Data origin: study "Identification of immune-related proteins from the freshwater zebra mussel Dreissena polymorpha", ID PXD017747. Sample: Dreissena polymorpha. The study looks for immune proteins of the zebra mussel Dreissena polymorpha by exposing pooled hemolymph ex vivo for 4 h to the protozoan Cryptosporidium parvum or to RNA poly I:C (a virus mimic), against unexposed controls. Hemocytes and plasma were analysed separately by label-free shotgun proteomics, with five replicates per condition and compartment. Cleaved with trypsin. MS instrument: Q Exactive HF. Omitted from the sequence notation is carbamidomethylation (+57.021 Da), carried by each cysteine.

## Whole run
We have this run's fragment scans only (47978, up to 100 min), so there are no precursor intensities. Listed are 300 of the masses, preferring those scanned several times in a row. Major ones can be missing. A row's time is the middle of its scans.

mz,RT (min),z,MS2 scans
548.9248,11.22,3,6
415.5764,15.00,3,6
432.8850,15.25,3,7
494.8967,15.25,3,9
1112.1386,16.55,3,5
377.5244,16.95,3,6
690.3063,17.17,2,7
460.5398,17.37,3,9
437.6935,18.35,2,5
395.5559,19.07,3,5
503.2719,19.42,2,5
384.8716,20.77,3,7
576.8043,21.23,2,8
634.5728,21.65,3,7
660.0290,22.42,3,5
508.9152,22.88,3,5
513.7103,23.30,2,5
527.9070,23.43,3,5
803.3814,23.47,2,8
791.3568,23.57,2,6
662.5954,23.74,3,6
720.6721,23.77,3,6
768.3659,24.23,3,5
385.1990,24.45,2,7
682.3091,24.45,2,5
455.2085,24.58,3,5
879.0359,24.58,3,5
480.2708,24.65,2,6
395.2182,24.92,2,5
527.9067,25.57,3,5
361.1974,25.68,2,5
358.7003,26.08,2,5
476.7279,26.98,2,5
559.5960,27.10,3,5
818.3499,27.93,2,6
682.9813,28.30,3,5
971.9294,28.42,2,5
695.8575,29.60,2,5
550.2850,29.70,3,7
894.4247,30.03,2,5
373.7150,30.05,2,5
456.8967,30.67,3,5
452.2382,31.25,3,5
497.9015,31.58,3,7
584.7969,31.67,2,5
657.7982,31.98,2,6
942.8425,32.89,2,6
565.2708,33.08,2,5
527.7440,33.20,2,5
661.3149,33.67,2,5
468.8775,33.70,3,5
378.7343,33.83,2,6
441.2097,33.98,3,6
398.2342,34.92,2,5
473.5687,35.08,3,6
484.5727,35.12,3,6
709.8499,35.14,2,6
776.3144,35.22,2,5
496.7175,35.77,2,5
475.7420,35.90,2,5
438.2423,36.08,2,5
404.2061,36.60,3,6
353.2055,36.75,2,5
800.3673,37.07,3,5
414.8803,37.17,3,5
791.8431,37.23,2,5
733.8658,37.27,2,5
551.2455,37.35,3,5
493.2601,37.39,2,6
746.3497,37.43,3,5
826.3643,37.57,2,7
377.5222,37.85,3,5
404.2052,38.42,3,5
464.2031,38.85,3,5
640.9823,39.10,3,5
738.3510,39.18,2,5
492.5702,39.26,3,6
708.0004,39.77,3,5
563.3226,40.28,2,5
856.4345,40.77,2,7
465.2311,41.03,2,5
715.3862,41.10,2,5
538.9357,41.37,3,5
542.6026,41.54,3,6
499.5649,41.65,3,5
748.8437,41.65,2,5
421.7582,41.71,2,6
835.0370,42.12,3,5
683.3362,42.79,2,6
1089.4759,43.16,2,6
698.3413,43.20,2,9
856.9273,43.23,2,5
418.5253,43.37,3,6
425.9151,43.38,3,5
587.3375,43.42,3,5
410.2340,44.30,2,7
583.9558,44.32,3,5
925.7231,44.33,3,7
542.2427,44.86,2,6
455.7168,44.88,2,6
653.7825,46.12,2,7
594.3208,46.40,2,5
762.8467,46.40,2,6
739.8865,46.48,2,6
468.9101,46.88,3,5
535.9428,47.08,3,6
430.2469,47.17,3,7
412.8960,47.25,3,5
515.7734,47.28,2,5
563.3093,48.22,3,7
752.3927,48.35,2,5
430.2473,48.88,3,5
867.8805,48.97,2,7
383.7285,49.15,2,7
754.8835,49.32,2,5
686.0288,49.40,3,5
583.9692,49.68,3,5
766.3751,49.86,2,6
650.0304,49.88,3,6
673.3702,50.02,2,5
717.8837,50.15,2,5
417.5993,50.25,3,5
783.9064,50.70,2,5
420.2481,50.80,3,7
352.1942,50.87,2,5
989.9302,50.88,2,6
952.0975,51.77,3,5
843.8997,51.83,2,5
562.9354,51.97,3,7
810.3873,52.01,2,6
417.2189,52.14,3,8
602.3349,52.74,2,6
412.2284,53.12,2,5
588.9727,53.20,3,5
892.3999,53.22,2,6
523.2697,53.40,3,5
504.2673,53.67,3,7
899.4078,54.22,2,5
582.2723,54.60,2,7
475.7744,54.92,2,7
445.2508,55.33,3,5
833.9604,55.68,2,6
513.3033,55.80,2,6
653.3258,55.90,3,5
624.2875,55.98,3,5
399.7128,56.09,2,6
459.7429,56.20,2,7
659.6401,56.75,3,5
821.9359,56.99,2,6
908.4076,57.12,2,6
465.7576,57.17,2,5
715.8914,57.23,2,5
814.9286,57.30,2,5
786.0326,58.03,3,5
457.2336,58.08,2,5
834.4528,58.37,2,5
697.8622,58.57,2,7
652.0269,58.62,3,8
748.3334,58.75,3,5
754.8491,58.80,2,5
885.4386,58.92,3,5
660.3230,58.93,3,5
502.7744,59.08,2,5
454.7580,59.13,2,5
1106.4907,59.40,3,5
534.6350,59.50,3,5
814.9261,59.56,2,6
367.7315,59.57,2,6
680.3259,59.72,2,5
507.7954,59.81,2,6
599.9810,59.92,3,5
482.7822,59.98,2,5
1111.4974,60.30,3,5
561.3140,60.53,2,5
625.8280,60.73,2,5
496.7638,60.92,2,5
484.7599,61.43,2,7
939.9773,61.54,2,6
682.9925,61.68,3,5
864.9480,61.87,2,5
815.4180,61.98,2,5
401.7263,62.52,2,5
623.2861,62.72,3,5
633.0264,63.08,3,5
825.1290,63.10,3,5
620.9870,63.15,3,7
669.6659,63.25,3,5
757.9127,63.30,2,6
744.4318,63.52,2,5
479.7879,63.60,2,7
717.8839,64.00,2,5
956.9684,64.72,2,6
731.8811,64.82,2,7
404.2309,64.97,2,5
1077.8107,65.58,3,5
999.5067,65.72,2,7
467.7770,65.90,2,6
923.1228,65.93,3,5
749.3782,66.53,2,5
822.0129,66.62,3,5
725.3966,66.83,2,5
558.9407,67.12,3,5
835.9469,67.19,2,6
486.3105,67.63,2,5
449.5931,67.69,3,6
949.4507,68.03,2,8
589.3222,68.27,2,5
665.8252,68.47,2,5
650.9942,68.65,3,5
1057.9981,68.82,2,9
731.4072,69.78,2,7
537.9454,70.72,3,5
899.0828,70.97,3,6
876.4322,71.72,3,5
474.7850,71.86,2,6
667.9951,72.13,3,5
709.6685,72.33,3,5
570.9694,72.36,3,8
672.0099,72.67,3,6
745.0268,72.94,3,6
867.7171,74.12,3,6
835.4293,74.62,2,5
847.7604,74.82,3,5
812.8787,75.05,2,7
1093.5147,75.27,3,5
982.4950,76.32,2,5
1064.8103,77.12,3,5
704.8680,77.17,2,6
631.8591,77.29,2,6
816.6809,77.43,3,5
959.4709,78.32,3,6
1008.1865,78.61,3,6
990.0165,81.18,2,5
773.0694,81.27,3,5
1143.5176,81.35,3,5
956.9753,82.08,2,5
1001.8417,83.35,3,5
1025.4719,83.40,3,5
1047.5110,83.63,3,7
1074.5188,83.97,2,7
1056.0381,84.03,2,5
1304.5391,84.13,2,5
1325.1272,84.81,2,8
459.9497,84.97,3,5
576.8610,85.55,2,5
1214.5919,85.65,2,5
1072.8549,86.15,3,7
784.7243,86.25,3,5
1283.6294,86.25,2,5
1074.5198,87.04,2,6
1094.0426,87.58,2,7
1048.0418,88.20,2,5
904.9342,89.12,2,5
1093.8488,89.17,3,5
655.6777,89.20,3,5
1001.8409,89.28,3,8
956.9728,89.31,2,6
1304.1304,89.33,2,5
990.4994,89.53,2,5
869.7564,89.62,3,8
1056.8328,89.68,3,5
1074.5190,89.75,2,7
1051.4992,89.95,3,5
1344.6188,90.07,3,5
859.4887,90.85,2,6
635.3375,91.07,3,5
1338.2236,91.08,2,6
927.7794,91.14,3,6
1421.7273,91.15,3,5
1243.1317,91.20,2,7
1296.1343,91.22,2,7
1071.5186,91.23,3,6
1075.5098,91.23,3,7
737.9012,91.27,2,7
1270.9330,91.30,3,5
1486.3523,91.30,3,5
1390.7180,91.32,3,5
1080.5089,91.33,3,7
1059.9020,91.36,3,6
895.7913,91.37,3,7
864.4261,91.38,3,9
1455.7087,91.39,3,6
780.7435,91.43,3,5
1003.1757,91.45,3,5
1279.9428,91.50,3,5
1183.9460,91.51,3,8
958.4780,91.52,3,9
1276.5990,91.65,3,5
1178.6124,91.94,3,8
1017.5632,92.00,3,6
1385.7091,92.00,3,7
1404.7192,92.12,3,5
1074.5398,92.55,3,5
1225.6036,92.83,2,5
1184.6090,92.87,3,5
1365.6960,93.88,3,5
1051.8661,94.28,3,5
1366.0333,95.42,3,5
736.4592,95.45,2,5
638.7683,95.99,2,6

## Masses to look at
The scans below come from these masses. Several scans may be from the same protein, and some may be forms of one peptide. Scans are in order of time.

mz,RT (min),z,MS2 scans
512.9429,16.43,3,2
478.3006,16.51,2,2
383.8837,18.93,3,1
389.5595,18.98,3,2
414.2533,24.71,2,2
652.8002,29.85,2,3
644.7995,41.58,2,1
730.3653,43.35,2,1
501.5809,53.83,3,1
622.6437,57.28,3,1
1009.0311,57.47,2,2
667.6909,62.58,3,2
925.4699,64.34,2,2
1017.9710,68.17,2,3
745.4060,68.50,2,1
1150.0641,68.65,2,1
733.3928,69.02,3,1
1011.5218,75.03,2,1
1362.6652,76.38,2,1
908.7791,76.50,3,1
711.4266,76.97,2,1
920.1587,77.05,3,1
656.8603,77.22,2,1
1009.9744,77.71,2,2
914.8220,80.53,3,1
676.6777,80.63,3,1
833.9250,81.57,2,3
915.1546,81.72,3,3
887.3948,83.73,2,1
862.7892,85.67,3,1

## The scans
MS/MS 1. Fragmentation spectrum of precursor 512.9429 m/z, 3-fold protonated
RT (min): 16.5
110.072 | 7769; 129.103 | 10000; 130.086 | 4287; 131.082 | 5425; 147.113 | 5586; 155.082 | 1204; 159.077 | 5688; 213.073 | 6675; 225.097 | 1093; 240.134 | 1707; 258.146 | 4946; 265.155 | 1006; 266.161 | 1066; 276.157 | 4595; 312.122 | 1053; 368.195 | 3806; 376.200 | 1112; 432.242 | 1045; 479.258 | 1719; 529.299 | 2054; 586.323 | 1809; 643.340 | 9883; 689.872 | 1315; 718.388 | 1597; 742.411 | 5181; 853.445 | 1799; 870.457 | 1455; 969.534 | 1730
Interpreted peaks:
immonium H 110.072
y(1)-18 129.103
y(1)-17 130.086
a(2) 131.082
y(1) 147.113
int(GP) 155.082
b(2) 159.077
int(SH) 225.097
y(2)-18 258.146
y(5)^2 265.155
int(HK) 266.161
y(2) 276.157
y(4) 432.242
y(15)^3 479.258
y(5) 529.299
y(6) 586.323
y(7) 643.340
y(14)^2 689.872
y(15)^2 718.388
y(8) 742.411
y(9)-17 853.445
y(9) 870.457
y(10) 969.534
Suggested sequence: TGGSHKVQVGGPGVEK (99%)

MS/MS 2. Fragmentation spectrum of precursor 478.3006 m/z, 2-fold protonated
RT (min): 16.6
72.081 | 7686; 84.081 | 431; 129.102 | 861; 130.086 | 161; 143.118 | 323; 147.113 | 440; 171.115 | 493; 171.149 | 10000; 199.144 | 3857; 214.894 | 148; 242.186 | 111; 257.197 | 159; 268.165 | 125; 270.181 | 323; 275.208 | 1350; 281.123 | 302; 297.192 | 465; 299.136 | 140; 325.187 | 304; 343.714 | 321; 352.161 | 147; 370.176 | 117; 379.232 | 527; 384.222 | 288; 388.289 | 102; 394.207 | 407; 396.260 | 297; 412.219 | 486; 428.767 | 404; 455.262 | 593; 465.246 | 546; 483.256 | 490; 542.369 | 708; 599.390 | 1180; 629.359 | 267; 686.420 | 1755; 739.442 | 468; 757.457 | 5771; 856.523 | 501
Interpreted peaks:
immonium V 72.081
immonium K-17 84.081
y(1)-18 129.102
y(1)-17 130.086
y(1) 147.113
a(2) 171.149
b(2) 199.144
a(3) 242.186
y(2)-18 257.197
int(PGI) 268.165
b(3) 270.181
y(2) 275.208
int(SGPG) 299.136
int(GPGI) 325.187
y(7)^2 343.714
y(8)^2 379.232
y(3) 388.289
int(PGIK) 396.260
y(9)^2 428.767
y(5) 542.369
y(6) 599.390
y(7) 686.420
y(8)-18 739.442
y(8) 757.457
y(9) 856.523
Suggested sequence: VVASGPGIKK (99%)

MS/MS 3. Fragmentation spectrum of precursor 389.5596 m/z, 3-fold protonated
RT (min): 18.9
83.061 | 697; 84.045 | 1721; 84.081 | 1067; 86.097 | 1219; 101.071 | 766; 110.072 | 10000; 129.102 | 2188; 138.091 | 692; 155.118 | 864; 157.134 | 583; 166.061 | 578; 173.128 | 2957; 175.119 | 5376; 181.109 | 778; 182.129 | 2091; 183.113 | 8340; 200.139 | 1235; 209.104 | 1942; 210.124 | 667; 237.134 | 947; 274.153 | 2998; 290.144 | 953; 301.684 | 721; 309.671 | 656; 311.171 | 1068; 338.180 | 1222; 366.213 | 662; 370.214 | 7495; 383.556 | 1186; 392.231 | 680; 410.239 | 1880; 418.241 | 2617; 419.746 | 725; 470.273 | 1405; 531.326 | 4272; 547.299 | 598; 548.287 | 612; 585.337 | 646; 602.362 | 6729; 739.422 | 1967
Interpreted peaks:
immonium Q-17 84.045
immonium K-17 84.081
immonium L/I 86.097
a(1) 101.071
immonium H 110.072
y(1) 175.119
int(HA-28) 181.109
a(2) 200.139
int(HA) 209.104
b(2)-18 210.124
int(VH) 237.134
b(5)-18^2 274.153
y(2) 290.144
y(5)^2 301.684
b(6)-18^2 309.671
b(3)-18 311.171
int(TVH) 338.180
b(7)-18^2 366.213
y(6)^2 370.214
precursor-18^3 383.556
b(4)-18 410.239
y(3) 418.241
y(7)^2 419.746
y(8)^2 470.273
y(4) 531.326
b(5)-18 547.299
b(5)-17 548.287
y(5)-17 585.337
y(5) 602.362
y(6) 739.422
Suggested sequence: QVTVHALKDR (99%)

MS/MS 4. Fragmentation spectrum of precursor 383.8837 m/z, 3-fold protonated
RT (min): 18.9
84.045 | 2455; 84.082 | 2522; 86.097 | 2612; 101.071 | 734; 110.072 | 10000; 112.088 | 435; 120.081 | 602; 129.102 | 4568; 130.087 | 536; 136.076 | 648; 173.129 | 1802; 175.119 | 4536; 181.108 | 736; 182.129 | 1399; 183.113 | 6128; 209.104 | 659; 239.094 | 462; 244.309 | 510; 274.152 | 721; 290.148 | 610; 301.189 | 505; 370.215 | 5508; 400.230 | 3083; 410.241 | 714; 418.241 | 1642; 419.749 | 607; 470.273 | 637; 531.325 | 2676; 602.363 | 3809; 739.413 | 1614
Compared with scan 3, this peptide measures about 17.03 Da lighter. Recurring here: that scan's y(1), y(2), y(3), y(4), y(5), y(6)^2, y(7)^2 and y(8)^2.
Interpreted peaks:
a(1) 84.045
immonium K-17 84.082
immonium L/I 86.097
immonium Q 101.071
immonium H 110.072
immonium R-17 112.088
y(1) 175.119
int(HA-28) 181.108
a(2) 183.113
int(HA) 209.104
y(2) 290.148
y(6)^2 370.215
y(3)-18 400.230
y(3) 418.241
y(7)^2 419.749
y(8)^2 470.273
y(4) 531.325
y(5) 602.363
Suggested sequence: [Gln->pyro-Glu]-QVTVHALKDR (99%)

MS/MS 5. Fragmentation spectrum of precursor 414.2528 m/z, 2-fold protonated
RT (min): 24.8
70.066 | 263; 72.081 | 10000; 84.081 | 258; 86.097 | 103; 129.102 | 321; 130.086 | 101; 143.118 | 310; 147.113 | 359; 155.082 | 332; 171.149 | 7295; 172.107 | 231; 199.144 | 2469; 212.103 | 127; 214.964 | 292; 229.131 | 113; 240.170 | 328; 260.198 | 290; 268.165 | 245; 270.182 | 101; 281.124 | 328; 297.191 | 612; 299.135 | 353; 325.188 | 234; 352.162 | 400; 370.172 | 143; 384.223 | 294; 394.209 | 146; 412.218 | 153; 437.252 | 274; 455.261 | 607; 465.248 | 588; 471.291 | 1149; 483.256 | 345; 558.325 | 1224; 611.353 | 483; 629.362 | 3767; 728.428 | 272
Relative to scan 2, this peptide measures about 128.10 Da lighter. The peaks in common include scan 2's b(2), b(3) and y(1). Moved by the same mass: scan 2's y(3) to 260.198 (y(2) here), y(6) to 471.291 (y(5) here), y(7) to 558.325 (y(6) here), y(8) to 629.362 (y(7) here), y(9) to 728.428 (y(8) here).
Interpreted peaks:
immonium P 70.066
immonium V 72.081
immonium K-17 84.081
immonium L/I 86.097
y(1)-18 129.102
y(1)-17 130.086
y(1) 147.113
int(GP) 155.082
a(2) 171.149
b(2) 199.144
int(GPG) 212.103
y(2) 260.198
int(PGI) 268.165
b(3) 270.182
int(SGPG) 299.135
int(GPGI) 325.188
y(5) 471.291
y(6) 558.325
y(7)-18 611.353
y(7) 629.362
y(8) 728.428
Suggested sequence: VVASGPGIK (99%)

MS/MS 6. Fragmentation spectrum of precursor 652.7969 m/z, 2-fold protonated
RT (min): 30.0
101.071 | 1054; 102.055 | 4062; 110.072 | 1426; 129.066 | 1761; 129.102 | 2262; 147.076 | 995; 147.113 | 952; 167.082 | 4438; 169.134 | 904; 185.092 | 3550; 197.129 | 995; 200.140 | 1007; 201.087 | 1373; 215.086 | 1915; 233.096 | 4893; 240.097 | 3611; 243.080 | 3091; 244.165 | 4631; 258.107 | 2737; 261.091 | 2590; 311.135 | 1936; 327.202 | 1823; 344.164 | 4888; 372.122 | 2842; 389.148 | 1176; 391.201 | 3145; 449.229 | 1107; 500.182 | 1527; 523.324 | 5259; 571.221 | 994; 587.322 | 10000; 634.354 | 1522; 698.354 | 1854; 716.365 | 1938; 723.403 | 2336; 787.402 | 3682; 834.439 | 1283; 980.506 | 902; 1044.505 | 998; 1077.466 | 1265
Interpreted peaks:
immonium Q 101.071
a(1) 102.055
y(1)-18 129.102
y(1) 147.113
int(PV-28) 169.134
int(PV) 197.129
int(AE) 201.087
a(2) 233.096
int(EQ-18) 240.097
b(2)-18 243.080
y(2) 244.165
int(EQ) 258.107
b(2) 261.091
y(3)-64 327.202
int(PVM[Oxidation]) 344.164
b(3)-18 372.122
int(MEQ) 389.148
y(3) 391.201
y(8)-18^2 449.229
b(4)-18 500.182
y(5)-64 523.324
b(5)-18 571.221
y(5) 587.322
y(6)-18 698.354
y(6) 716.365
y(7)-64 723.403
y(7) 787.402
y(9)-64 980.506
y(9) 1044.505
Suggested sequence: EMEQAEPVM[Oxidation]PK (99%)

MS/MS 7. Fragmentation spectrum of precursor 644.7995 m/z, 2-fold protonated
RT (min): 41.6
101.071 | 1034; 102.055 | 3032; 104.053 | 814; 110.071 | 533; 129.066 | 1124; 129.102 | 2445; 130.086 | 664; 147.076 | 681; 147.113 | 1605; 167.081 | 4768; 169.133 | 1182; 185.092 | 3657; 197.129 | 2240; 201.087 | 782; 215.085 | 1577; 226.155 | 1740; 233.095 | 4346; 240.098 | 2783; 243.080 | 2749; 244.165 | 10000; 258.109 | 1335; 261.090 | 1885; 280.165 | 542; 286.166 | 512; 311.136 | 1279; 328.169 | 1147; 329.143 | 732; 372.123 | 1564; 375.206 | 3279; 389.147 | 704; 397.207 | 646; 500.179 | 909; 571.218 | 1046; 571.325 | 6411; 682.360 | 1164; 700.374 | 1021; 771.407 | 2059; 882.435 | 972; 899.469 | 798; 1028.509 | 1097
Against scan 6, the neutral mass is about 15.99 Da lighter. Recurring here: that scan's b(2), y(1) and y(2). Moved by the same mass: scan 6's y(3) to 375.206, y(5) to 571.325, y(6) to 700.374, y(7) to 771.407, y(9) to 1028.509.
Interpreted peaks:
immonium Q 101.071
a(1) 102.055
immonium M 104.053
y(1)-18 129.102
y(1)-17 130.086
y(1) 147.113
int(PV-28) 169.133
int(PV) 197.129
int(AE) 201.087
y(2)-18 226.155
a(2) 233.095
int(EQ-18) 240.098
b(2)-18 243.080
y(2) 244.165
int(EQ) 258.109
b(2) 261.090
y(5)^2 286.166
int(EQA-18) 311.136
int(PVM) 328.169
int(EQA) 329.143
b(3)-18 372.123
y(3) 375.206
int(MEQ) 389.147
int(AEPV) 397.207
b(4)-18 500.179
b(5)-18 571.218
y(5) 571.325
y(6)-18 682.360
y(6) 700.374
y(7) 771.407
y(8)-17 882.435
y(8) 899.469
y(9) 1028.509
Suggested sequence: EMEQAEPVMPK (99%)

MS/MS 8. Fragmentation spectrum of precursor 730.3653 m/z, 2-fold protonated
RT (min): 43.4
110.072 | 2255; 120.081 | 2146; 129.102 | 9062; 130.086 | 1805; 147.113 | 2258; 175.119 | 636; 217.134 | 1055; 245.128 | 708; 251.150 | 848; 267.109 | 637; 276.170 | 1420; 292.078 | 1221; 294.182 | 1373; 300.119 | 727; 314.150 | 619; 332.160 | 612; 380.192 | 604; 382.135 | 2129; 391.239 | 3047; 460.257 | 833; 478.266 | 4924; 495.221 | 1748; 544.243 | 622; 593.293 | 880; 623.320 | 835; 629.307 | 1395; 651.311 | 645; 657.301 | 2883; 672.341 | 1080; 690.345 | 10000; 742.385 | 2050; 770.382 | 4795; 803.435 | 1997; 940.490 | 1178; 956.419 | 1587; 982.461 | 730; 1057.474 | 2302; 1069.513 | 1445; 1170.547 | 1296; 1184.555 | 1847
Interpreted peaks:
immonium H 110.072
immonium F 120.081
y(1)-18 129.102
y(1)-17 130.086
y(1) 147.113
int(PF-28) 217.134
int(PF) 245.128
int(HI) 251.150
int(EH) 267.109
b(2) 276.170
y(2) 294.182
int(PDS) 300.119
int(SPF-18) 314.150
int(SPF) 332.160
int(EHI) 380.192
int(DEH) 382.135
y(3) 391.239
y(4)-18 460.257
y(4) 478.266
int(DEHI) 495.221
int(PDSPF) 544.243
y(5) 593.293
a(5) 629.307
b(5) 657.301
y(6)-18 672.341
y(6) 690.345
a(6) 742.385
b(6) 770.382
y(7) 803.435
y(8) 940.490
b(8) 982.461
y(10) 1184.555
Suggested sequence: FKDEHIPDSPFK (99%)

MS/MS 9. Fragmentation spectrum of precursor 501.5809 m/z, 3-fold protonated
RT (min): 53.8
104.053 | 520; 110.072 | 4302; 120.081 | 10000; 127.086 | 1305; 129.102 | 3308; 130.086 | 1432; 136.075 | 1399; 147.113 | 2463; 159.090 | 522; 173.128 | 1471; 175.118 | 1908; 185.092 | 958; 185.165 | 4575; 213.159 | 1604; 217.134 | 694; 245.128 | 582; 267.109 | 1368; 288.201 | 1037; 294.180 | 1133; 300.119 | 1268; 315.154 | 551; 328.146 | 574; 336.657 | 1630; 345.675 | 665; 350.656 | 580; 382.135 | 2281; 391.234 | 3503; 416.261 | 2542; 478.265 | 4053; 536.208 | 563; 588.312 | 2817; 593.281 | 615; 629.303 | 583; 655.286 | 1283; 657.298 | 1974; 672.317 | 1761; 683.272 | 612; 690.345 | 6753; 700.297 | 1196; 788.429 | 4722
Relative to scan 8, the neutral mass is about 43.00 Da heavier. The peaks in common include that scan's y(1), y(2), y(3), y(4) and y(6). Moved by the same mass: scan 8's b(5) to 700.297.
Interpreted peaks:
immonium H 110.072
immonium F 120.081
y(1)-18 129.102
y(1)-17 130.086
y(1) 147.113
int(SP) 185.092
int(PF-28) 217.134
int(PF) 245.128
int(EH) 267.109
y(2) 294.180
int(PDS) 300.119
y(6)^2 345.675
b(5)^2 350.656
int(DEH) 382.135
y(3) 391.234
y(4) 478.265
b(5)-17 683.272
y(6) 690.345
b(5) 700.297
Suggested sequence: FK[Carbamyl]DEHIPDSPFK (75%) or [Carbamyl]-FKDEHIPDSPFK (10%) or something unlisted (15%)

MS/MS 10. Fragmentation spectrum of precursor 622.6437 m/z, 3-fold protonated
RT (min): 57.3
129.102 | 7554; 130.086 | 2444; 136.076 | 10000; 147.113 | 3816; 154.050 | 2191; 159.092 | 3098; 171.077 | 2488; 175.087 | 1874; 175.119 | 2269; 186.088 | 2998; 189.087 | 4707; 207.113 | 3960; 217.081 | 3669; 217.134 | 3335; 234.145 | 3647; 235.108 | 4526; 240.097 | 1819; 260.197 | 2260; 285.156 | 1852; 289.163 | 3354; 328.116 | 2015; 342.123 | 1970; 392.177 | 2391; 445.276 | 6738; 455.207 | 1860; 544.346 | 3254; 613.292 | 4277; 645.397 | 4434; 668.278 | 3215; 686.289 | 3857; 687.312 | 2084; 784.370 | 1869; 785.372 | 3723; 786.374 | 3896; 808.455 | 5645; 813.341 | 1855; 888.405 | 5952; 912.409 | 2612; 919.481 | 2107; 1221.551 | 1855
Interpreted peaks:
y(1)-18 129.102
y(1)-17 130.086
immonium Y 136.076
y(1) 147.113
int(GQ) 186.088
y(2) 260.197
int(VGQ) 285.156
b(3) 342.123
b(8)^2 392.177
y(4) 445.276
b(4) 455.207
y(5) 544.346
y(6) 645.397
b(7)-18 668.278
b(7) 686.289
y(7) 808.455
b(9)-18 912.409
y(8)-17 919.481
Suggested sequence: GM[Oxidation]HISGSPFQYTVGQLK (99%)

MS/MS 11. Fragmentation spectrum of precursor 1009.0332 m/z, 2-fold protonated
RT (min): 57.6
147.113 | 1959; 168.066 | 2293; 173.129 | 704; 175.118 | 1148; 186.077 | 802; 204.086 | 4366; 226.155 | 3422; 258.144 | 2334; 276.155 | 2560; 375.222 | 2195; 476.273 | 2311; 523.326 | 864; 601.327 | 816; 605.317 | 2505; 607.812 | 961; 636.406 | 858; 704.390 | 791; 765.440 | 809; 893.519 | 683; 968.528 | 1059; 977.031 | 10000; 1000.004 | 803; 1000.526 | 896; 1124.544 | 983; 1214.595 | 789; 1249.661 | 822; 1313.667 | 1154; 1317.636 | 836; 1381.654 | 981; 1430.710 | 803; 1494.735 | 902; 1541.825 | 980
Interpreted peaks:
y(1) 147.113
b(2) 226.155
y(2)-18 258.144
y(2) 276.155
y(3) 375.222
y(4) 476.273
b(5) 523.326
y(5) 605.317
b(11)^2 607.812
b(6) 636.406
y(6) 704.390
b(7) 765.440
b(8) 893.519
precursor-64^2 977.031
precursor-17^2 1000.526
y(10) 1124.544
b(11) 1214.595
b(12) 1313.667
y(12) 1381.654
y(13) 1494.735
Suggested sequence: KPSPILEQSSM[Oxidation]VVETVEK (99%)

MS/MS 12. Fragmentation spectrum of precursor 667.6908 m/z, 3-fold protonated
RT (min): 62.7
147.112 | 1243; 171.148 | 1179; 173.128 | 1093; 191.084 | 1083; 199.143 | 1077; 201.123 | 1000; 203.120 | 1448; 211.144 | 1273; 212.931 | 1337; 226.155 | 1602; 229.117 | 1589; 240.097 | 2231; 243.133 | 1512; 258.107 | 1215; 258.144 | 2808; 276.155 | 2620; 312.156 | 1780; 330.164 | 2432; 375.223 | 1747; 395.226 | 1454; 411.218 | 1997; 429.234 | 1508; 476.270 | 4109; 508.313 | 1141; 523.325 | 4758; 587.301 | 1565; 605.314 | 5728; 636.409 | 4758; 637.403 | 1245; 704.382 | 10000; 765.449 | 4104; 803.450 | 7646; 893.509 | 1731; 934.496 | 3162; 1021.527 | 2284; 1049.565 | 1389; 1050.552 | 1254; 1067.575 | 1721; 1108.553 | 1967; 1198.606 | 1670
Relative to scan 11, this peptide measures about 16.00 Da lighter. Shared peaks include that scan's b(7), b(8), y(1), y(2), y(3), y(4), y(5) and y(6). Moved by the same mass: scan 11's b(11) to 1198.606, y(10) to 1108.553.
Interpreted peaks:
y(1) 147.112
int(VV-28) 171.148
int(TV-28) 173.128
int(VV) 199.143
int(TV) 201.123
int(PI) 211.144
b(2) 226.155
int(VE) 229.117
int(EQ-18) 240.097
int(LE) 243.133
int(EQ) 258.107
y(2)-18 258.144
y(2) 276.155
int(VET-18) 312.156
int(VET) 330.164
y(3) 375.223
int(PSPI) 395.226
int(VVET) 429.234
y(4) 476.270
int(PSPIL) 508.313
b(5) 523.325
y(5)-18 587.301
y(5) 605.314
b(6) 636.409
y(6) 704.382
b(7) 765.449
y(7) 803.450
b(8) 893.509
y(8) 934.496
y(9) 1021.527
b(10)-18 1049.565
b(10)-17 1050.552
b(10) 1067.575
y(10) 1108.553
b(11) 1198.606
Suggested sequence: KPSPILEQSSMVVETVEK (99%)

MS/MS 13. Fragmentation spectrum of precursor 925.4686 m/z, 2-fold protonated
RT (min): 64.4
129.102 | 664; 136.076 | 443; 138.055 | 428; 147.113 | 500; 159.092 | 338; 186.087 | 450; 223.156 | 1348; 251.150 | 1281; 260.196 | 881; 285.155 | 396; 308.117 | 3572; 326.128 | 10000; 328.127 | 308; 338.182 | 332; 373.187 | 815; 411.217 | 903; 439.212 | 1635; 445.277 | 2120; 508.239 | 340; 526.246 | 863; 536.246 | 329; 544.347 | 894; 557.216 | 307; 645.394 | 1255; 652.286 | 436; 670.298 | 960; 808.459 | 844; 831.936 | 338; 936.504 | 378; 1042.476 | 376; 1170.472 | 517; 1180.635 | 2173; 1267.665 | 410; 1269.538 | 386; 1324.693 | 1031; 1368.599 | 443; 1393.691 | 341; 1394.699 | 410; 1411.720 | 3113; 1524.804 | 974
Against scan 10, the neutral mass is about 15.99 Da lighter. The peaks in common include that scan's y(1), y(2), y(4), y(5), y(6) and y(7). Moved by the same mass: that scan's b(3) to 326.128, b(4) to 439.212, b(7) to 670.298.
Interpreted peaks:
y(1)-18 129.102
immonium Y 136.076
y(1) 147.113
int(GQ) 186.087
int(HI-28) 223.156
int(HI) 251.150
y(2) 260.196
int(VGQ) 285.155
b(3)-18 308.117
b(3) 326.128
int(HIS) 338.182
int(PFQ) 373.187
a(4) 411.217
b(4) 439.212
y(4) 445.277
b(5)-18 508.239
b(5) 526.246
y(5) 544.347
y(6) 645.394
b(7)-18 652.286
b(7) 670.298
y(7) 808.459
b(10) 1042.476
y(10) 1180.635
y(11) 1267.665
y(12) 1324.693
y(13)-17 1394.699
y(13) 1411.720
y(14) 1524.804
Suggested sequence: GMHISGSPFQYTVGQLK (99%)

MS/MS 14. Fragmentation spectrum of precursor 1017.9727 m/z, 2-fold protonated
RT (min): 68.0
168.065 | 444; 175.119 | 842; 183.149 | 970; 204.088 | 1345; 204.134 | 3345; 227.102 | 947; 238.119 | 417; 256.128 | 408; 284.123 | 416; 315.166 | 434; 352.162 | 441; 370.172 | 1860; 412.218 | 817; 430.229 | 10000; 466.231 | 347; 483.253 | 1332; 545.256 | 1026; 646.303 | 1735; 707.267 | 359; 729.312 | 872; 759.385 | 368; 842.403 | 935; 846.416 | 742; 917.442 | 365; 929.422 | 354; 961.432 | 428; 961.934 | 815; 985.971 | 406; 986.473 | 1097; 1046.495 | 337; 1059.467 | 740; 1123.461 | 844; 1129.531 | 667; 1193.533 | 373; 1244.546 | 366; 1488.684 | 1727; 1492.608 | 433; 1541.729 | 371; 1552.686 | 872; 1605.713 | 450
Interpreted peaks:
a(2) 183.149
y(2) 204.134
int(PE) 227.102
int(PGT-18) 238.119
int(PGT) 256.128
int(PEG) 284.123
y(3)-18 315.166
int(PGTN) 370.172
y(4)-18 412.218
y(4) 430.229
b(5)-17 466.231
b(5) 483.253
y(5) 545.256
y(6) 646.303
int(PFDM[Oxidation]EA) 707.267
y(7) 759.385
b(8) 842.403
y(8) 846.416
y(9) 917.442
y(18)-64^2 929.422
y(18)^2 961.432
y(18)^2+i 961.934
precursor-64^2 985.971
y(10) 1046.495
y(11)-64 1129.531
y(11) 1193.533
y(14)-64 1488.684
y(14) 1552.686
b(15) 1605.713
Suggested sequence: IPGTNPFDM[Oxidation]EASITDPEGK (99%)

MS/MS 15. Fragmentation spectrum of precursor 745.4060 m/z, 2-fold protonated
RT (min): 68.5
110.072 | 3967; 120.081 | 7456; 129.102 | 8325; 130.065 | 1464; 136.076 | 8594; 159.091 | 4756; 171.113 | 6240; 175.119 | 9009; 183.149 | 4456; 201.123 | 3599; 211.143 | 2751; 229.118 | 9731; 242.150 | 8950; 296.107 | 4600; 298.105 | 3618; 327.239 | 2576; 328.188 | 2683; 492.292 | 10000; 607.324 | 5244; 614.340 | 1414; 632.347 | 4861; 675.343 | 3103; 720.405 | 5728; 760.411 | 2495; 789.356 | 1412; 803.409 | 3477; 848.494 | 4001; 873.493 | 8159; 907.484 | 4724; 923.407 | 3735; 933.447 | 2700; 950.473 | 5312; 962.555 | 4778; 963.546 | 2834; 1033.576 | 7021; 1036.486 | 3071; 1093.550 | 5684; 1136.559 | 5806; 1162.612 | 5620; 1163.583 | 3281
Interpreted peaks:
immonium F 120.081
y(1) 175.119
a(2) 201.123
b(2) 229.118
b(3) 328.188
y(4) 492.292
y(5) 607.324
y(6) 720.405
y(7) 848.494
y(8) 962.555
y(9) 1033.576
y(10) 1162.612
Suggested sequence: LDVEANKLDGLFR (75%) or something unlisted (25%)

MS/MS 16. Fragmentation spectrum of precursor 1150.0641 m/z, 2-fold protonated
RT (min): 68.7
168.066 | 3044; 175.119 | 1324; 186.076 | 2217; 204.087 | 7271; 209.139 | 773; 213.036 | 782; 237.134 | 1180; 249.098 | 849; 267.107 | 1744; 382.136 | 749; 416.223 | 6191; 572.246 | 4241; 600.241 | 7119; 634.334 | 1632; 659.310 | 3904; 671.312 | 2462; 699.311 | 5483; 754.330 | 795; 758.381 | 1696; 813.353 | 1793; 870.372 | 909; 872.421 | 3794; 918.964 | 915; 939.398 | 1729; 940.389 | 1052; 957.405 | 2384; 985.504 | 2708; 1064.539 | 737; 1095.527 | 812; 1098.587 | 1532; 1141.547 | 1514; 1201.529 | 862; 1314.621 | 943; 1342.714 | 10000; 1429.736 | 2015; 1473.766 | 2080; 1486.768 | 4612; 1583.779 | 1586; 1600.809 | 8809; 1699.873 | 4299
Interpreted peaks:
y(1) 175.119
int(HV-28) 209.139
int(HV) 237.134
int(EH-18) 249.098
int(EH) 267.107
int(DEH) 382.136
y(4) 416.223
a(5) 572.246
b(5) 600.241
y(7) 659.310
a(6) 671.312
b(6) 699.311
y(8) 758.381
b(7) 813.353
b(8) 870.372
y(9) 872.421
y(18)^2 918.964
b(9)-18 939.398
b(9)-17 940.389
b(9) 957.405
y(10) 985.504
y(11) 1098.587
precursor-17^2 1141.547
b(11) 1201.529
b(12) 1314.621
y(13) 1342.714
y(14) 1429.736
y(15) 1486.768
y(16)-17 1583.779
y(16) 1600.809
y(17) 1699.873
Suggested sequence: FADEHVNGSPFLLNVGGEPSGR (99%)

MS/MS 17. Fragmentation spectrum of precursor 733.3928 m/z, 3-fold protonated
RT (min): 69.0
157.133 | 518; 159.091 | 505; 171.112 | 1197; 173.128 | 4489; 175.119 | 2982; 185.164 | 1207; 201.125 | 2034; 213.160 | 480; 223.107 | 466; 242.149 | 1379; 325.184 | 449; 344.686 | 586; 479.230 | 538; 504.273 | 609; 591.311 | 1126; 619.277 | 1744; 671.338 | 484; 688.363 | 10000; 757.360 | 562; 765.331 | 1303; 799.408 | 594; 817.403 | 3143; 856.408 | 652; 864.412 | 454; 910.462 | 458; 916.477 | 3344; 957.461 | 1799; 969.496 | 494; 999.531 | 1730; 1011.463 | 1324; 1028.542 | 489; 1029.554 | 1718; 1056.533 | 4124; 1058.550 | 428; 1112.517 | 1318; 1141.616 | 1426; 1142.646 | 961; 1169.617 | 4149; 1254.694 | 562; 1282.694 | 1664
Interpreted peaks:
a(2) 173.128
y(1) 175.119
int(VI-28) 185.164
b(2) 201.125
int(VI) 213.160
y(6)^2 344.686
b(8)^2 479.230
y(4) 504.273
y(5) 591.311
y(6)-17 671.338
y(6) 688.363
y(7)-18 799.408
y(7) 817.403
y(8) 916.477
b(8) 957.461
y(17)^2 999.531
a(9) 1028.542
y(9) 1029.554
b(9) 1056.533
a(10) 1141.616
y(10) 1142.646
b(10) 1169.617
b(11) 1282.694
Suggested sequence: TVEELNRDVILVEPSSLER (99%)

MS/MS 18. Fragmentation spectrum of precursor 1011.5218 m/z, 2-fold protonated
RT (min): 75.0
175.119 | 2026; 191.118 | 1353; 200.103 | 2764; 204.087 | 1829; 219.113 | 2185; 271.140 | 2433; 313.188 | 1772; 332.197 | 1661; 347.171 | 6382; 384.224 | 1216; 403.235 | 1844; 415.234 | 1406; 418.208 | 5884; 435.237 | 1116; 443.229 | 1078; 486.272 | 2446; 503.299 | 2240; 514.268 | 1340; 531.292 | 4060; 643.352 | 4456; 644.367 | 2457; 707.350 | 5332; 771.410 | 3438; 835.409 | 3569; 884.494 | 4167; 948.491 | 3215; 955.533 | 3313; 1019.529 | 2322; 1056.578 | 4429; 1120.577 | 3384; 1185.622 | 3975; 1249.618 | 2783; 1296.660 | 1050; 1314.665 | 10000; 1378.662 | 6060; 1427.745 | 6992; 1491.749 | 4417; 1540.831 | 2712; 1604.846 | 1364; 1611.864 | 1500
Interpreted peaks:
y(1) 175.119
a(2) 191.118
int(AQ) 200.103
b(2) 219.113
int(AQA) 271.140
int(QAL) 313.188
b(3) 347.171
int(AQAL) 384.224
b(4) 418.208
y(3) 435.237
a(5) 503.299
b(5)-17 514.268
b(5) 531.292
y(6)-64 643.352
y(6) 707.350
y(7)-64 771.410
y(7) 835.409
y(8)-64 884.494
y(8) 948.491
y(9)-64 955.533
y(9) 1019.529
y(10)-64 1056.578
y(10) 1120.577
y(11)-64 1185.622
y(11) 1249.618
y(12)-64 1314.665
y(12) 1378.662
y(13)-64 1427.745
y(13) 1491.749
y(14)-64 1540.831
y(15)-64 1611.864
Suggested sequence: FAQALIEETALQGSQLM[Oxidation]R (99%)

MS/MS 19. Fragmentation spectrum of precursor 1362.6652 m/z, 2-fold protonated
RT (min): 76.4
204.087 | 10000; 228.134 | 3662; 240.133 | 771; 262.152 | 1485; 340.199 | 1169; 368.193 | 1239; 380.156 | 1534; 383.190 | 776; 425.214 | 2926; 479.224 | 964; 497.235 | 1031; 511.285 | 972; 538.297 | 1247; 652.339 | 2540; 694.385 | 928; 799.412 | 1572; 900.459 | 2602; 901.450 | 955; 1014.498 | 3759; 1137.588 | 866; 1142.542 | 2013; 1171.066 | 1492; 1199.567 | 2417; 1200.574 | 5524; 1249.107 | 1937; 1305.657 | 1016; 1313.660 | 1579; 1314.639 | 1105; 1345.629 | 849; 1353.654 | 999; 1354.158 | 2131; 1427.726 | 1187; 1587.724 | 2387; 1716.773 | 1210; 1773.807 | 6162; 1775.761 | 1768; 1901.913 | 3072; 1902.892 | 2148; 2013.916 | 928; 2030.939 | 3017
Interpreted peaks:
b(2) 228.134
y(2) 262.152
int(PGVE) 383.190
y(3) 425.214
int(PGVEK) 511.285
b(6) 538.297
y(5) 652.339
b(8) 694.385
y(6) 799.412
y(7) 900.459
y(8) 1014.498
b(12) 1137.588
y(19)^2 1142.542
y(20)^2 1171.066
y(21)^2 1199.567
y(9) 1200.574
y(22)^2 1249.107
y(10) 1313.660
precursor-18^2 1353.654
precursor-17^2 1354.158
y(11) 1427.726
y(12) 1587.724
y(13) 1716.773
y(14) 1773.807
y(15) 1901.913
y(16)-17 2013.916
y(16) 2030.939
Suggested sequence: VQVGGPGVEKGECNLWNTFNIYSR (99%)

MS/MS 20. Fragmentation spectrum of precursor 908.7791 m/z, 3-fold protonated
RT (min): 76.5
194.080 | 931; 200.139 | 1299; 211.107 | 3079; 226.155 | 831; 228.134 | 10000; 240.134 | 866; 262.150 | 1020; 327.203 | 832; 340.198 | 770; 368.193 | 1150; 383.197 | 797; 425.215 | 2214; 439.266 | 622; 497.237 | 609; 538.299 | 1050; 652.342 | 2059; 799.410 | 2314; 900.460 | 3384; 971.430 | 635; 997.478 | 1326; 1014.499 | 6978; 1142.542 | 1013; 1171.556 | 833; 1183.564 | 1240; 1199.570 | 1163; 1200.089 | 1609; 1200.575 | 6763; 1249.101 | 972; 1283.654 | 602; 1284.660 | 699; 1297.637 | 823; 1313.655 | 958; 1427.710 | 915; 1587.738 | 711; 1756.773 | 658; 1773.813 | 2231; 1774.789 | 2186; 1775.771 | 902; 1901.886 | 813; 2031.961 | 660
The same neutral mass as scan 19, in a different charge state and at about the same time. The peaks in common include that scan's y(10), y(11), y(12), y(14), y(15), y(19)^2, y(21)^2 and y(22)^2.
Interpreted peaks:
a(2) 200.139
b(2)-17 211.107
b(2) 228.134
y(2) 262.150
b(3) 327.203
y(3) 425.215
b(6) 538.299
y(5) 652.342
y(6) 799.410
y(7) 900.460
y(8)-17 997.478
y(8) 1014.499
y(19)^2 1142.542
y(9)-17 1183.564
y(21)^2 1199.570
y(9) 1200.575
y(22)^2 1249.101
b(13) 1297.637
y(10) 1313.655
y(11) 1427.710
y(12) 1587.738
y(14)-17 1756.773
y(14) 1773.813
y(15) 1901.886
Suggested sequence: VQVGGPGVEKGECNLWNTFNIYSR (99%)

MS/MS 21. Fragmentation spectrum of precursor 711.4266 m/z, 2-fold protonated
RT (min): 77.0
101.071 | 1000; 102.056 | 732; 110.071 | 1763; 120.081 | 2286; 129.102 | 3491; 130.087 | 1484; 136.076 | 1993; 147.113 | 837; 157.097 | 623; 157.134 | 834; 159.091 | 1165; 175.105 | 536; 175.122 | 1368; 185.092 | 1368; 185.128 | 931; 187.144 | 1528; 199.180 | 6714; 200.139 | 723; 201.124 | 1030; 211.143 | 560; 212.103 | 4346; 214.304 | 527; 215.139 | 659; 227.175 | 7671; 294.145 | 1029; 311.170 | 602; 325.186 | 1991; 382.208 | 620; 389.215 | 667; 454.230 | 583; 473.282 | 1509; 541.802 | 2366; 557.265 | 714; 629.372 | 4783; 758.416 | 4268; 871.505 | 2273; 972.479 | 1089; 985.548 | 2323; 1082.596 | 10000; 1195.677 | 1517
Interpreted peaks:
immonium Q 101.071
immonium E 102.056
int(GV-28) 129.102
int(GV) 157.097
y(1) 175.122
a(2) 199.180
int(LP) 211.143
int(PN) 212.103
b(2) 227.175
int(LPN) 325.186
int(PNIE) 454.230
y(4) 473.282
y(10)^2 541.802
y(6) 629.372
y(7) 758.416
y(8) 871.505
y(9) 985.548
y(10) 1082.596
y(11) 1195.677
Suggested sequence: IILPNIEGVGQIR (99%)

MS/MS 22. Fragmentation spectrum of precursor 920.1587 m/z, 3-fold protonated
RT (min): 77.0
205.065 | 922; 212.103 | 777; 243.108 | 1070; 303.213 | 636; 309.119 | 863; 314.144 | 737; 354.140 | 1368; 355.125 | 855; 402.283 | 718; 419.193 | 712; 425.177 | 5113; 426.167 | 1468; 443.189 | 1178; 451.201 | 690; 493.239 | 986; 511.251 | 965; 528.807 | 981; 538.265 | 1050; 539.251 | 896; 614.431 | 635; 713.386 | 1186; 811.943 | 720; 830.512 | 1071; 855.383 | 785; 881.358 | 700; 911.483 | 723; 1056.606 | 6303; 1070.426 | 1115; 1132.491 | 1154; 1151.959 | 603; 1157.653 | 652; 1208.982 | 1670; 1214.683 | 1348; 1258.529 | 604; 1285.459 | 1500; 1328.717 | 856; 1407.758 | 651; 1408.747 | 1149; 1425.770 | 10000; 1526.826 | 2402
Interpreted peaks:
int(GM[Oxidation]) 205.065
int(PN) 212.103
int(AGN) 243.108
y(2) 303.213
int(AGNA) 314.144
b(4)-18 354.140
b(4)-17 355.125
y(3) 402.283
int(GM[Oxidation]IT) 419.193
b(5)-18 425.177
b(5)-17 426.167
b(5) 443.189
int(FVGM[Oxidation]) 451.201
y(9)^2 528.807
b(6)-18 538.265
b(6)-17 539.251
y(5) 614.431
y(13)^2 713.386
y(15)-17^2 811.943
y(7) 830.512
y(9) 1056.606
y(10) 1157.653
y(11) 1214.683
y(12) 1328.717
y(13)-18 1407.758
y(13)-17 1408.747
y(13) 1425.770
y(14) 1526.826
Suggested sequence: EAGNAILFVGM[Oxidation]ITPNGTPESELVVKR (90%)

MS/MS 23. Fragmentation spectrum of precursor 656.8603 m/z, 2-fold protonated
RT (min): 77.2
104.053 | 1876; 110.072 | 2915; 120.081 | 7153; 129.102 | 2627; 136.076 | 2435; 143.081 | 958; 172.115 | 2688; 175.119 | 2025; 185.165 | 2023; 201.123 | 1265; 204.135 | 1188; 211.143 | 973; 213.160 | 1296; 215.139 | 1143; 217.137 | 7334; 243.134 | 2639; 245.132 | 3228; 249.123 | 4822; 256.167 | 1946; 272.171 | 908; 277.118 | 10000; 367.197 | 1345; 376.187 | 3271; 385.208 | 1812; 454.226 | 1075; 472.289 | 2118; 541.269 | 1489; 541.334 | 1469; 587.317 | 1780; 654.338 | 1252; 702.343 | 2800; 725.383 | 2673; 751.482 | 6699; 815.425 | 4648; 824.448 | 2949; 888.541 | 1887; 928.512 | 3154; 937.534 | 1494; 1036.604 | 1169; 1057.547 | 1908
Interpreted peaks:
b(2) 143.081
y(1) 175.119
b(3) 256.167
y(2) 272.171
b(4)-18 367.197
b(4) 385.208
y(4) 472.289
y(5) 587.317
y(6) 702.343
y(7) 815.425
y(8) 928.512
y(9) 1057.547
Suggested sequence: AALEIIDDLSPR (99%)

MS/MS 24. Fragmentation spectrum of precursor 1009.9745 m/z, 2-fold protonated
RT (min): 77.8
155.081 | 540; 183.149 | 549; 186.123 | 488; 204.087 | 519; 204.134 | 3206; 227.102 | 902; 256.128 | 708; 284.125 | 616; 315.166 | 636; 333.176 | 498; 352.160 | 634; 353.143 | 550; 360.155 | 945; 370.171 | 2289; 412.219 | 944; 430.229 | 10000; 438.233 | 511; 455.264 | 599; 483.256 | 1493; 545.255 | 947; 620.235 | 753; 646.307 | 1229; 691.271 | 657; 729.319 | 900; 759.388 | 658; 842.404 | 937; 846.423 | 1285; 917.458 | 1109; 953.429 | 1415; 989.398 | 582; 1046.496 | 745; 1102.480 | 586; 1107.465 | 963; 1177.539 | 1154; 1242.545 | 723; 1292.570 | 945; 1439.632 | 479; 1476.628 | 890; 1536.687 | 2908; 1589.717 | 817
Against scan 14, the neutral mass is about 16.00 Da lighter. Recurring here: scan 14's y(2), y(4), y(5), y(6), y(7), y(8), y(9) and y(10). Moved by the same mass, divided by the ion's charge: that scan's b(15) to 1589.717, y(11) to 1177.539, y(14) to 1536.687, y(18)^2 to 953.429.
Interpreted peaks:
int(PG) 155.081
a(2) 183.149
y(2)-18 186.123
y(2) 204.134
int(PE) 227.102
int(PGT) 256.128
int(PEG) 284.125
y(3)-18 315.166
y(3) 333.176
int(PFD) 360.155
int(PGTN) 370.171
y(4)-18 412.219
y(4) 430.229
a(5) 455.264
b(5) 483.256
y(5) 545.255
int(PFDME) 620.235
y(6) 646.307
int(PFDMEA) 691.271
y(7) 759.388
b(8) 842.404
y(8) 846.423
y(9) 917.458
y(18)^2 953.429
y(10) 1046.496
b(10) 1102.480
y(11) 1177.539
b(12)-18 1242.545
y(12) 1292.570
y(13) 1439.632
y(14) 1536.687
b(15) 1589.717
Suggested sequence: IPGTNPFDMEASITDPEGK (99%)

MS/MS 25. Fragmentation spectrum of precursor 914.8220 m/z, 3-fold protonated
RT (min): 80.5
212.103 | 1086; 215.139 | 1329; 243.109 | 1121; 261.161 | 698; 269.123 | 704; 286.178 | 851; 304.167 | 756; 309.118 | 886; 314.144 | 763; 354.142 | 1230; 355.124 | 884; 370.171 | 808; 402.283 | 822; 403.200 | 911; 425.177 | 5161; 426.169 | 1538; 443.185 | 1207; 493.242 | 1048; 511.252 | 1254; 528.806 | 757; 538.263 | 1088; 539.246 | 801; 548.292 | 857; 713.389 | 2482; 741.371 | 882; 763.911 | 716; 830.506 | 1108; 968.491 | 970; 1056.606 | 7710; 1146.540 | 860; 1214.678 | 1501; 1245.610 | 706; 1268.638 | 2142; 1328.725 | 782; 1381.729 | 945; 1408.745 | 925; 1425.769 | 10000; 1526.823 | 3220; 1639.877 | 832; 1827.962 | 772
Compared with scan 22, this peptide measures about 16.01 Da lighter. Shared peaks include scan 22's y(7), y(9), y(9)^2, y(11), y(12), y(13), y(13)^2 and y(14).
Interpreted peaks:
int(PN) 212.103
int(IT) 215.139
int(AGN) 243.109
int(LF) 261.161
int(PNG) 269.123
int(FVG) 304.167
int(AGNA) 314.144
b(4)-18 354.142
b(4)-17 355.124
int(TPNG) 370.171
y(3) 402.283
int(GMIT) 403.200
b(5)-18 425.177
b(5)-17 426.169
b(5) 443.185
y(9)^2 528.806
b(6)-18 538.263
b(6)-17 539.246
y(13)^2 713.389
y(14)^2 763.911
y(7) 830.506
y(9) 1056.606
y(11) 1214.678
y(12) 1328.725
y(13)-17 1408.745
y(13) 1425.769
y(14) 1526.823
y(15) 1639.877
y(17) 1827.962
Suggested sequence: EAGNAILFVGMITPNGTPESELVVKR (90%)

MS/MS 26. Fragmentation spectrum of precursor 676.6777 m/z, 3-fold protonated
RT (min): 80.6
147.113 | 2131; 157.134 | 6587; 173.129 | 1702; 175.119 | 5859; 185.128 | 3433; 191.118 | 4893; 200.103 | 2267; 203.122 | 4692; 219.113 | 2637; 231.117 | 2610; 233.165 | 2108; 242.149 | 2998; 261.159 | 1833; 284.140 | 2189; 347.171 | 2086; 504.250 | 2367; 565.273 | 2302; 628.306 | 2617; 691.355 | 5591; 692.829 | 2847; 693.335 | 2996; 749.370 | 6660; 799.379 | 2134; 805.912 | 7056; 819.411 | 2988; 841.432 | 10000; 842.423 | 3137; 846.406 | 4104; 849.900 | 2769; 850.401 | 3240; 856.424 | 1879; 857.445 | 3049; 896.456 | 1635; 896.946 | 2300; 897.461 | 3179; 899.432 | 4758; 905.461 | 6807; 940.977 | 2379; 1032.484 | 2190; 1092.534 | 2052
Compared with scan 18, the neutral mass is about 5.98 Da heavier. Recurring here: that scan's b(2), b(3) and y(1).
Interpreted peaks:
int(AL-28) 157.134
y(1) 175.119
int(AL) 185.128
a(2) 191.118
int(AQ) 200.103
b(2) 219.113
int(LQ) 242.149
b(3) 347.171
y(11)^2 628.306
y(6) 691.355
y(12)^2 692.829
y(12)^2+i 693.335
y(13)^2 749.370
y(14)^2 805.912
y(7) 819.411
y(15)^2 841.432
y(16)-18^2 896.456
y(16)-17^2 896.946
y(16)^2 905.461
y(17)^2 940.977
Suggested sequence: FAQALIEETALQGSQLMR + a sodium ion in place of a proton (+21.982 Da) (site open) (90%)

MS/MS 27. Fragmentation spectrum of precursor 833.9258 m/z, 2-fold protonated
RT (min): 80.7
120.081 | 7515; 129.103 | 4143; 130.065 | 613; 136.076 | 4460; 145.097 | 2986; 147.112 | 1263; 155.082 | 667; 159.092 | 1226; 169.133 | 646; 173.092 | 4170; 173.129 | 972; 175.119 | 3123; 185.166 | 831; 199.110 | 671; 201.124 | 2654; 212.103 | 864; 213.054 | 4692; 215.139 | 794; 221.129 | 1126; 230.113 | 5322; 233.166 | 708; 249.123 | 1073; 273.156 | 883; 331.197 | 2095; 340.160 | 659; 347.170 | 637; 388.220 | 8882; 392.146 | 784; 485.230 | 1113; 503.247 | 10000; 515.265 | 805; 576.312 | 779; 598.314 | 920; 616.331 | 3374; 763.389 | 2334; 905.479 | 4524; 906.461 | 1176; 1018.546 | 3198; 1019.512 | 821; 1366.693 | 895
Interpreted peaks:
immonium F 120.081
y(1)-18 129.103
a(2) 145.097
y(1) 147.112
b(2)-18 155.082
b(2) 173.092
b(3)-18 212.103
b(3) 230.113
y(3) 331.197
b(5)-18 340.160
y(4) 388.220
y(5)-18 485.230
y(5) 503.247
y(6)-18 598.314
y(6) 616.331
y(7) 763.389
y(9) 905.479
y(10) 1018.546
y(14) 1366.693
Suggested sequence: TAGAGSGFLAAFIDGPSK (99%)

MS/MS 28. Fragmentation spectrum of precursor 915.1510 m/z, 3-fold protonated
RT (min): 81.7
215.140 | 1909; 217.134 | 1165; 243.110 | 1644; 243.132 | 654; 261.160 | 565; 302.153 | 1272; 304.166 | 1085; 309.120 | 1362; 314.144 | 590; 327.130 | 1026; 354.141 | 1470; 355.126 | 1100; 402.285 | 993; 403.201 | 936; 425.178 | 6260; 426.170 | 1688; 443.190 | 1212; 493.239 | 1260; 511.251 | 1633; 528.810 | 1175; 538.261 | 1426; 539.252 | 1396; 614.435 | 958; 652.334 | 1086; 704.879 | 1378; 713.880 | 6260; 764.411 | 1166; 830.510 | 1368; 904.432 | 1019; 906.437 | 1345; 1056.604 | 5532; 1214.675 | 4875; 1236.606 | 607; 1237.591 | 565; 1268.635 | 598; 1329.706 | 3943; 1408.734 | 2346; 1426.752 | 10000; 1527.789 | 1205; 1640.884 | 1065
Against scan 25, this peptide measures about 0.99 Da heavier. Shared peaks include that scan's b(5), y(3), y(7), y(9), y(9)^2 and y(11). Moved by the same mass, divided by the ion's charge: scan 25's y(12) to 1329.706, y(13) to 1426.752, y(13)^2 to 713.880, y(14) to 1527.789, y(14)^2 to 764.411.
Interpreted peaks:
int(IT) 215.140
int(AGN) 243.110
int(EL) 243.132
int(LF) 261.160
int(GMI) 302.153
int(FVG) 304.166
int(AGNA) 314.144
b(4)-18 354.141
b(4)-17 355.126
y(3) 402.285
int(GMIT) 403.201
b(5)-18 425.178
b(5) 443.190
y(9)^2 528.810
b(6)-18 538.261
b(6)-17 539.252
y(5) 614.435
b(7)-17 652.334
y(13)-18^2 704.879
y(13)^2 713.880
y(14)^2 764.411
y(7) 830.510
y(9) 1056.604
y(11) 1214.675
y(12) 1329.706
y(13)-18 1408.734
y(13) 1426.752
y(14) 1527.789
y(15) 1640.884
Suggested sequence: EAGNAILFVGMITPN[Deamidated]GTPESELVVKR (90%)

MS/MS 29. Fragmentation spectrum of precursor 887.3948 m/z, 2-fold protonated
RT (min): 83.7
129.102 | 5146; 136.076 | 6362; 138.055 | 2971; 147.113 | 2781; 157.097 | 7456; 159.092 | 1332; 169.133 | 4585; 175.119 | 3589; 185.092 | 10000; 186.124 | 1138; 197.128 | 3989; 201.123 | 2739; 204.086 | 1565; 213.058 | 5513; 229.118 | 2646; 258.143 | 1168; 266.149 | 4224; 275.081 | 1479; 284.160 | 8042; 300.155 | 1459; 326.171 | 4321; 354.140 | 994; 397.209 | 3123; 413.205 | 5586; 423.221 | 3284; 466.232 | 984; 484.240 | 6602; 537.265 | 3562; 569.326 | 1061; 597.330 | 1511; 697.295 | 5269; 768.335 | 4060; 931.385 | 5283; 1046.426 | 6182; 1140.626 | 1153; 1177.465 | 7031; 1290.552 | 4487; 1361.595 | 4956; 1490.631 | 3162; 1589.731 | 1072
Interpreted peaks:
y(1)-18 129.102
immonium Y 136.076
y(1) 147.113
a(2) 157.097
int(PV-28) 169.133
b(2) 185.092
int(PV) 197.128
int(VE-28) 201.123
int(VE) 229.118
y(2)-18 258.143
b(3)-18 266.149
int(CN) 275.081
b(3) 284.160
int(VEA) 300.155
int(PVE) 326.171
int(PVEA) 397.209
b(4) 413.205
y(3) 423.221
b(5)-18 466.232
b(5) 484.240
y(4) 537.265
a(6) 569.326
b(6) 597.330
y(5) 697.295
y(6) 768.335
y(8) 1046.426
y(9) 1177.465
y(10) 1290.552
y(11) 1361.595
y(12) 1490.631
Suggested sequence: SPVEALMDYACNFEK (99%)

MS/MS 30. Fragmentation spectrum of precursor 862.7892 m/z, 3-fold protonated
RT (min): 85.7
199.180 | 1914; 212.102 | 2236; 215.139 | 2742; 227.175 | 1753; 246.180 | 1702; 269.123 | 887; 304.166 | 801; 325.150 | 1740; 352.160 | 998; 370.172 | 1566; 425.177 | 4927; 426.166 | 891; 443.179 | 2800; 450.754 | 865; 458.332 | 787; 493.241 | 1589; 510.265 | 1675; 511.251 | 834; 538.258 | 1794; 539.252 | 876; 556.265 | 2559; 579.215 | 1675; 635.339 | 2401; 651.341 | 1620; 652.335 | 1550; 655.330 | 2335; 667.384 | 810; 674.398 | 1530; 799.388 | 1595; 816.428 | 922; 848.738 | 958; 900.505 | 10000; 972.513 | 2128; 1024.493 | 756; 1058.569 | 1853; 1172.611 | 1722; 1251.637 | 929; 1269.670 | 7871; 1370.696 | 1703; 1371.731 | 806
Against scan 25, this peptide measures about 156.10 Da lighter. Moved by the same mass, divided by the ion's charge: that scan's y(3) to 246.180 (y(2) here), y(7) to 674.398 (y(6) here), y(9) to 900.505 (y(8) here), y(9)^2 to 450.754 (y(8)^2 here), y(11) to 1058.569 (y(10) here).
Interpreted peaks:
int(IL-28) 199.180
int(PN) 212.102
int(IT) 215.139
int(IL) 227.175
y(2) 246.180
int(PNG) 269.123
int(FVG) 304.166
int(TPNG) 370.172
b(5)-18 425.177
b(5)-17 426.166
int(PESE) 443.179
y(8)^2 450.754
y(4) 458.332
b(6)-18 538.258
b(6)-17 539.252
b(6) 556.265
y(12)^2 635.339
b(7)-18 651.341
b(7)-17 652.335
int(PESELV) 655.330
y(6) 674.398
b(8)-17 799.388
b(8) 816.428
y(8) 900.505
b(10) 972.513
y(10) 1058.569
y(11) 1172.611
y(12)-18 1251.637
y(12) 1269.670
y(13) 1370.696
Suggested sequence: EAGNAILFVGMITPNGTPESELVVK (90%)

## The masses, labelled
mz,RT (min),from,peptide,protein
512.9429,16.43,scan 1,TGGSHKVQVGGPGVEK,Filamin-A (A0A9D4RKE0)
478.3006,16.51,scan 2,VVASGPGIKK,Filamin-A (A0A9D4RKE0)
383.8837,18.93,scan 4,[Gln->pyro-Glu]-QVTVHALKDR,Filamin-A (A0A9D4RKE0)
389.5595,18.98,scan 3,QVTVHALKDR,Filamin-A (A0A9D4RKE0)
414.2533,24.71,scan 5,VVASGPGIK,Filamin-A (A0A9D4RKE0)
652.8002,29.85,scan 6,EMEQAEPVM[Oxidation]PK,Filamin-A (A0A9D4RKE0)
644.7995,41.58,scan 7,EMEQAEPVMPK,Filamin-A (A0A9D4RKE0)
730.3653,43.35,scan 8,FKDEHIPDSPFK,Filamin-A (A0A9D4RKE0)
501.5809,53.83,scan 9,FK[Carbamyl]DEHIPDSPFK (site uncertain),Filamin-A (A0A9D4RKE0)
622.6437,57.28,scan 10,GM[Oxidation]HISGSPFQYTVGQLK,Filamin-A (A0A9D4RKE0)
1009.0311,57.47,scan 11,KPSPILEQSSM[Oxidation]VVETVEK,Filamin-A (A0A9D4RKE0)
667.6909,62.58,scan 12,KPSPILEQSSMVVETVEK,Filamin-A (A0A9D4RKE0)
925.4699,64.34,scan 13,GMHISGSPFQYTVGQLK,Filamin-A (A0A9D4RKE0)
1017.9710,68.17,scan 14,IPGTNPFDM[Oxidation]EASITDPEGK,Filamin-A (A0A9D4RKE0)
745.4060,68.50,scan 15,LDVEANKLDGLFR (uncertain),-
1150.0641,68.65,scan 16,FADEHVNGSPFLLNVGGEPSGR,Filamin-A (A0A9D4RKE0)
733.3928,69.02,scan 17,TVEELNRDVILVEPSSLER,Adenosine deaminase (A0A9D4HYM2)
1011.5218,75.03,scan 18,FAQALIEETALQGSQLM[Oxidation]R,Netrin module non-TIMP type domain-containing protein (A0A9D4H470)
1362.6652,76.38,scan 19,VQVGGPGVEKGECNLWNTFNIYSR,Filamin-A (A0A9D4RKE0)
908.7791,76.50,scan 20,VQVGGPGVEKGECNLWNTFNIYSR,Filamin-A (A0A9D4RKE0)
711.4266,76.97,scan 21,IILPNIEGVGQIR,Uncharacterized protein (A0A9D4M070)
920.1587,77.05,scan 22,EAGNAILFVGM[Oxidation]ITPNGTPESELVVKR,Filamin-A (A0A9D4RKE0)
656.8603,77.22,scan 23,AALEIIDDLSPR,Uncharacterized protein (A0A9D4M070)
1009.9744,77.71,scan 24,IPGTNPFDMEASITDPEGK,Filamin-A (A0A9D4RKE0)
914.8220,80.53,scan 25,EAGNAILFVGMITPNGTPESELVVKR,Filamin-A (A0A9D4RKE0)
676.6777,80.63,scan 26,"FAQALIEETALQGSQLMR plus a sodium ion in place of a proton (+21.982 Da), site not determined",Netrin module non-TIMP type domain-containing protein (A0A9D4H470)
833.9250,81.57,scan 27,TAGAGSGFLAAFIDGPSK,Filamin-A (A0A9D4RKE0)
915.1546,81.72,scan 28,EAGNAILFVGMITPN[Deamidated]GTPESELVVKR,Filamin-A (A0A9D4RKE0)
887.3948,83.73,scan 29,SPVEALMDYACNFEK,Netrin module non-TIMP type domain-containing protein (A0A9D4H470)
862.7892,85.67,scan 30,EAGNAILFVGMITPNGTPESELVVK,Filamin-A (A0A9D4RKE0)

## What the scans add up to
- Scans 1, 2, 3, 4, 5, 6, 7, 8, 9, 10, 11, 12, 13, 14, 16, 19, 20, 22, 24, 25, 27, 28 and 30: 14 peptides of Filamin-A (DPMN_032751, A0A9D4RKE0). These scans cover residues 327-348, 356-366, 375-393, 427-473, 520-531, 543-552, 661-678, 728-745, 762-771 and 786-811 of its 916 residues.
- Scans 18, 26 and 29: 2 peptides of Netrin module non-TIMP type domain-containing protein (DPMN_128573, A0A9D4H470). These scans cover residues 29-43 and 65-82 of its 163 residues.
- Scans 21 and 23: 2 peptides of Uncharacterized protein (DPMN_029955, A0A9D4M070). These scans cover residues 293-304 and 553-565 of its 703 residues.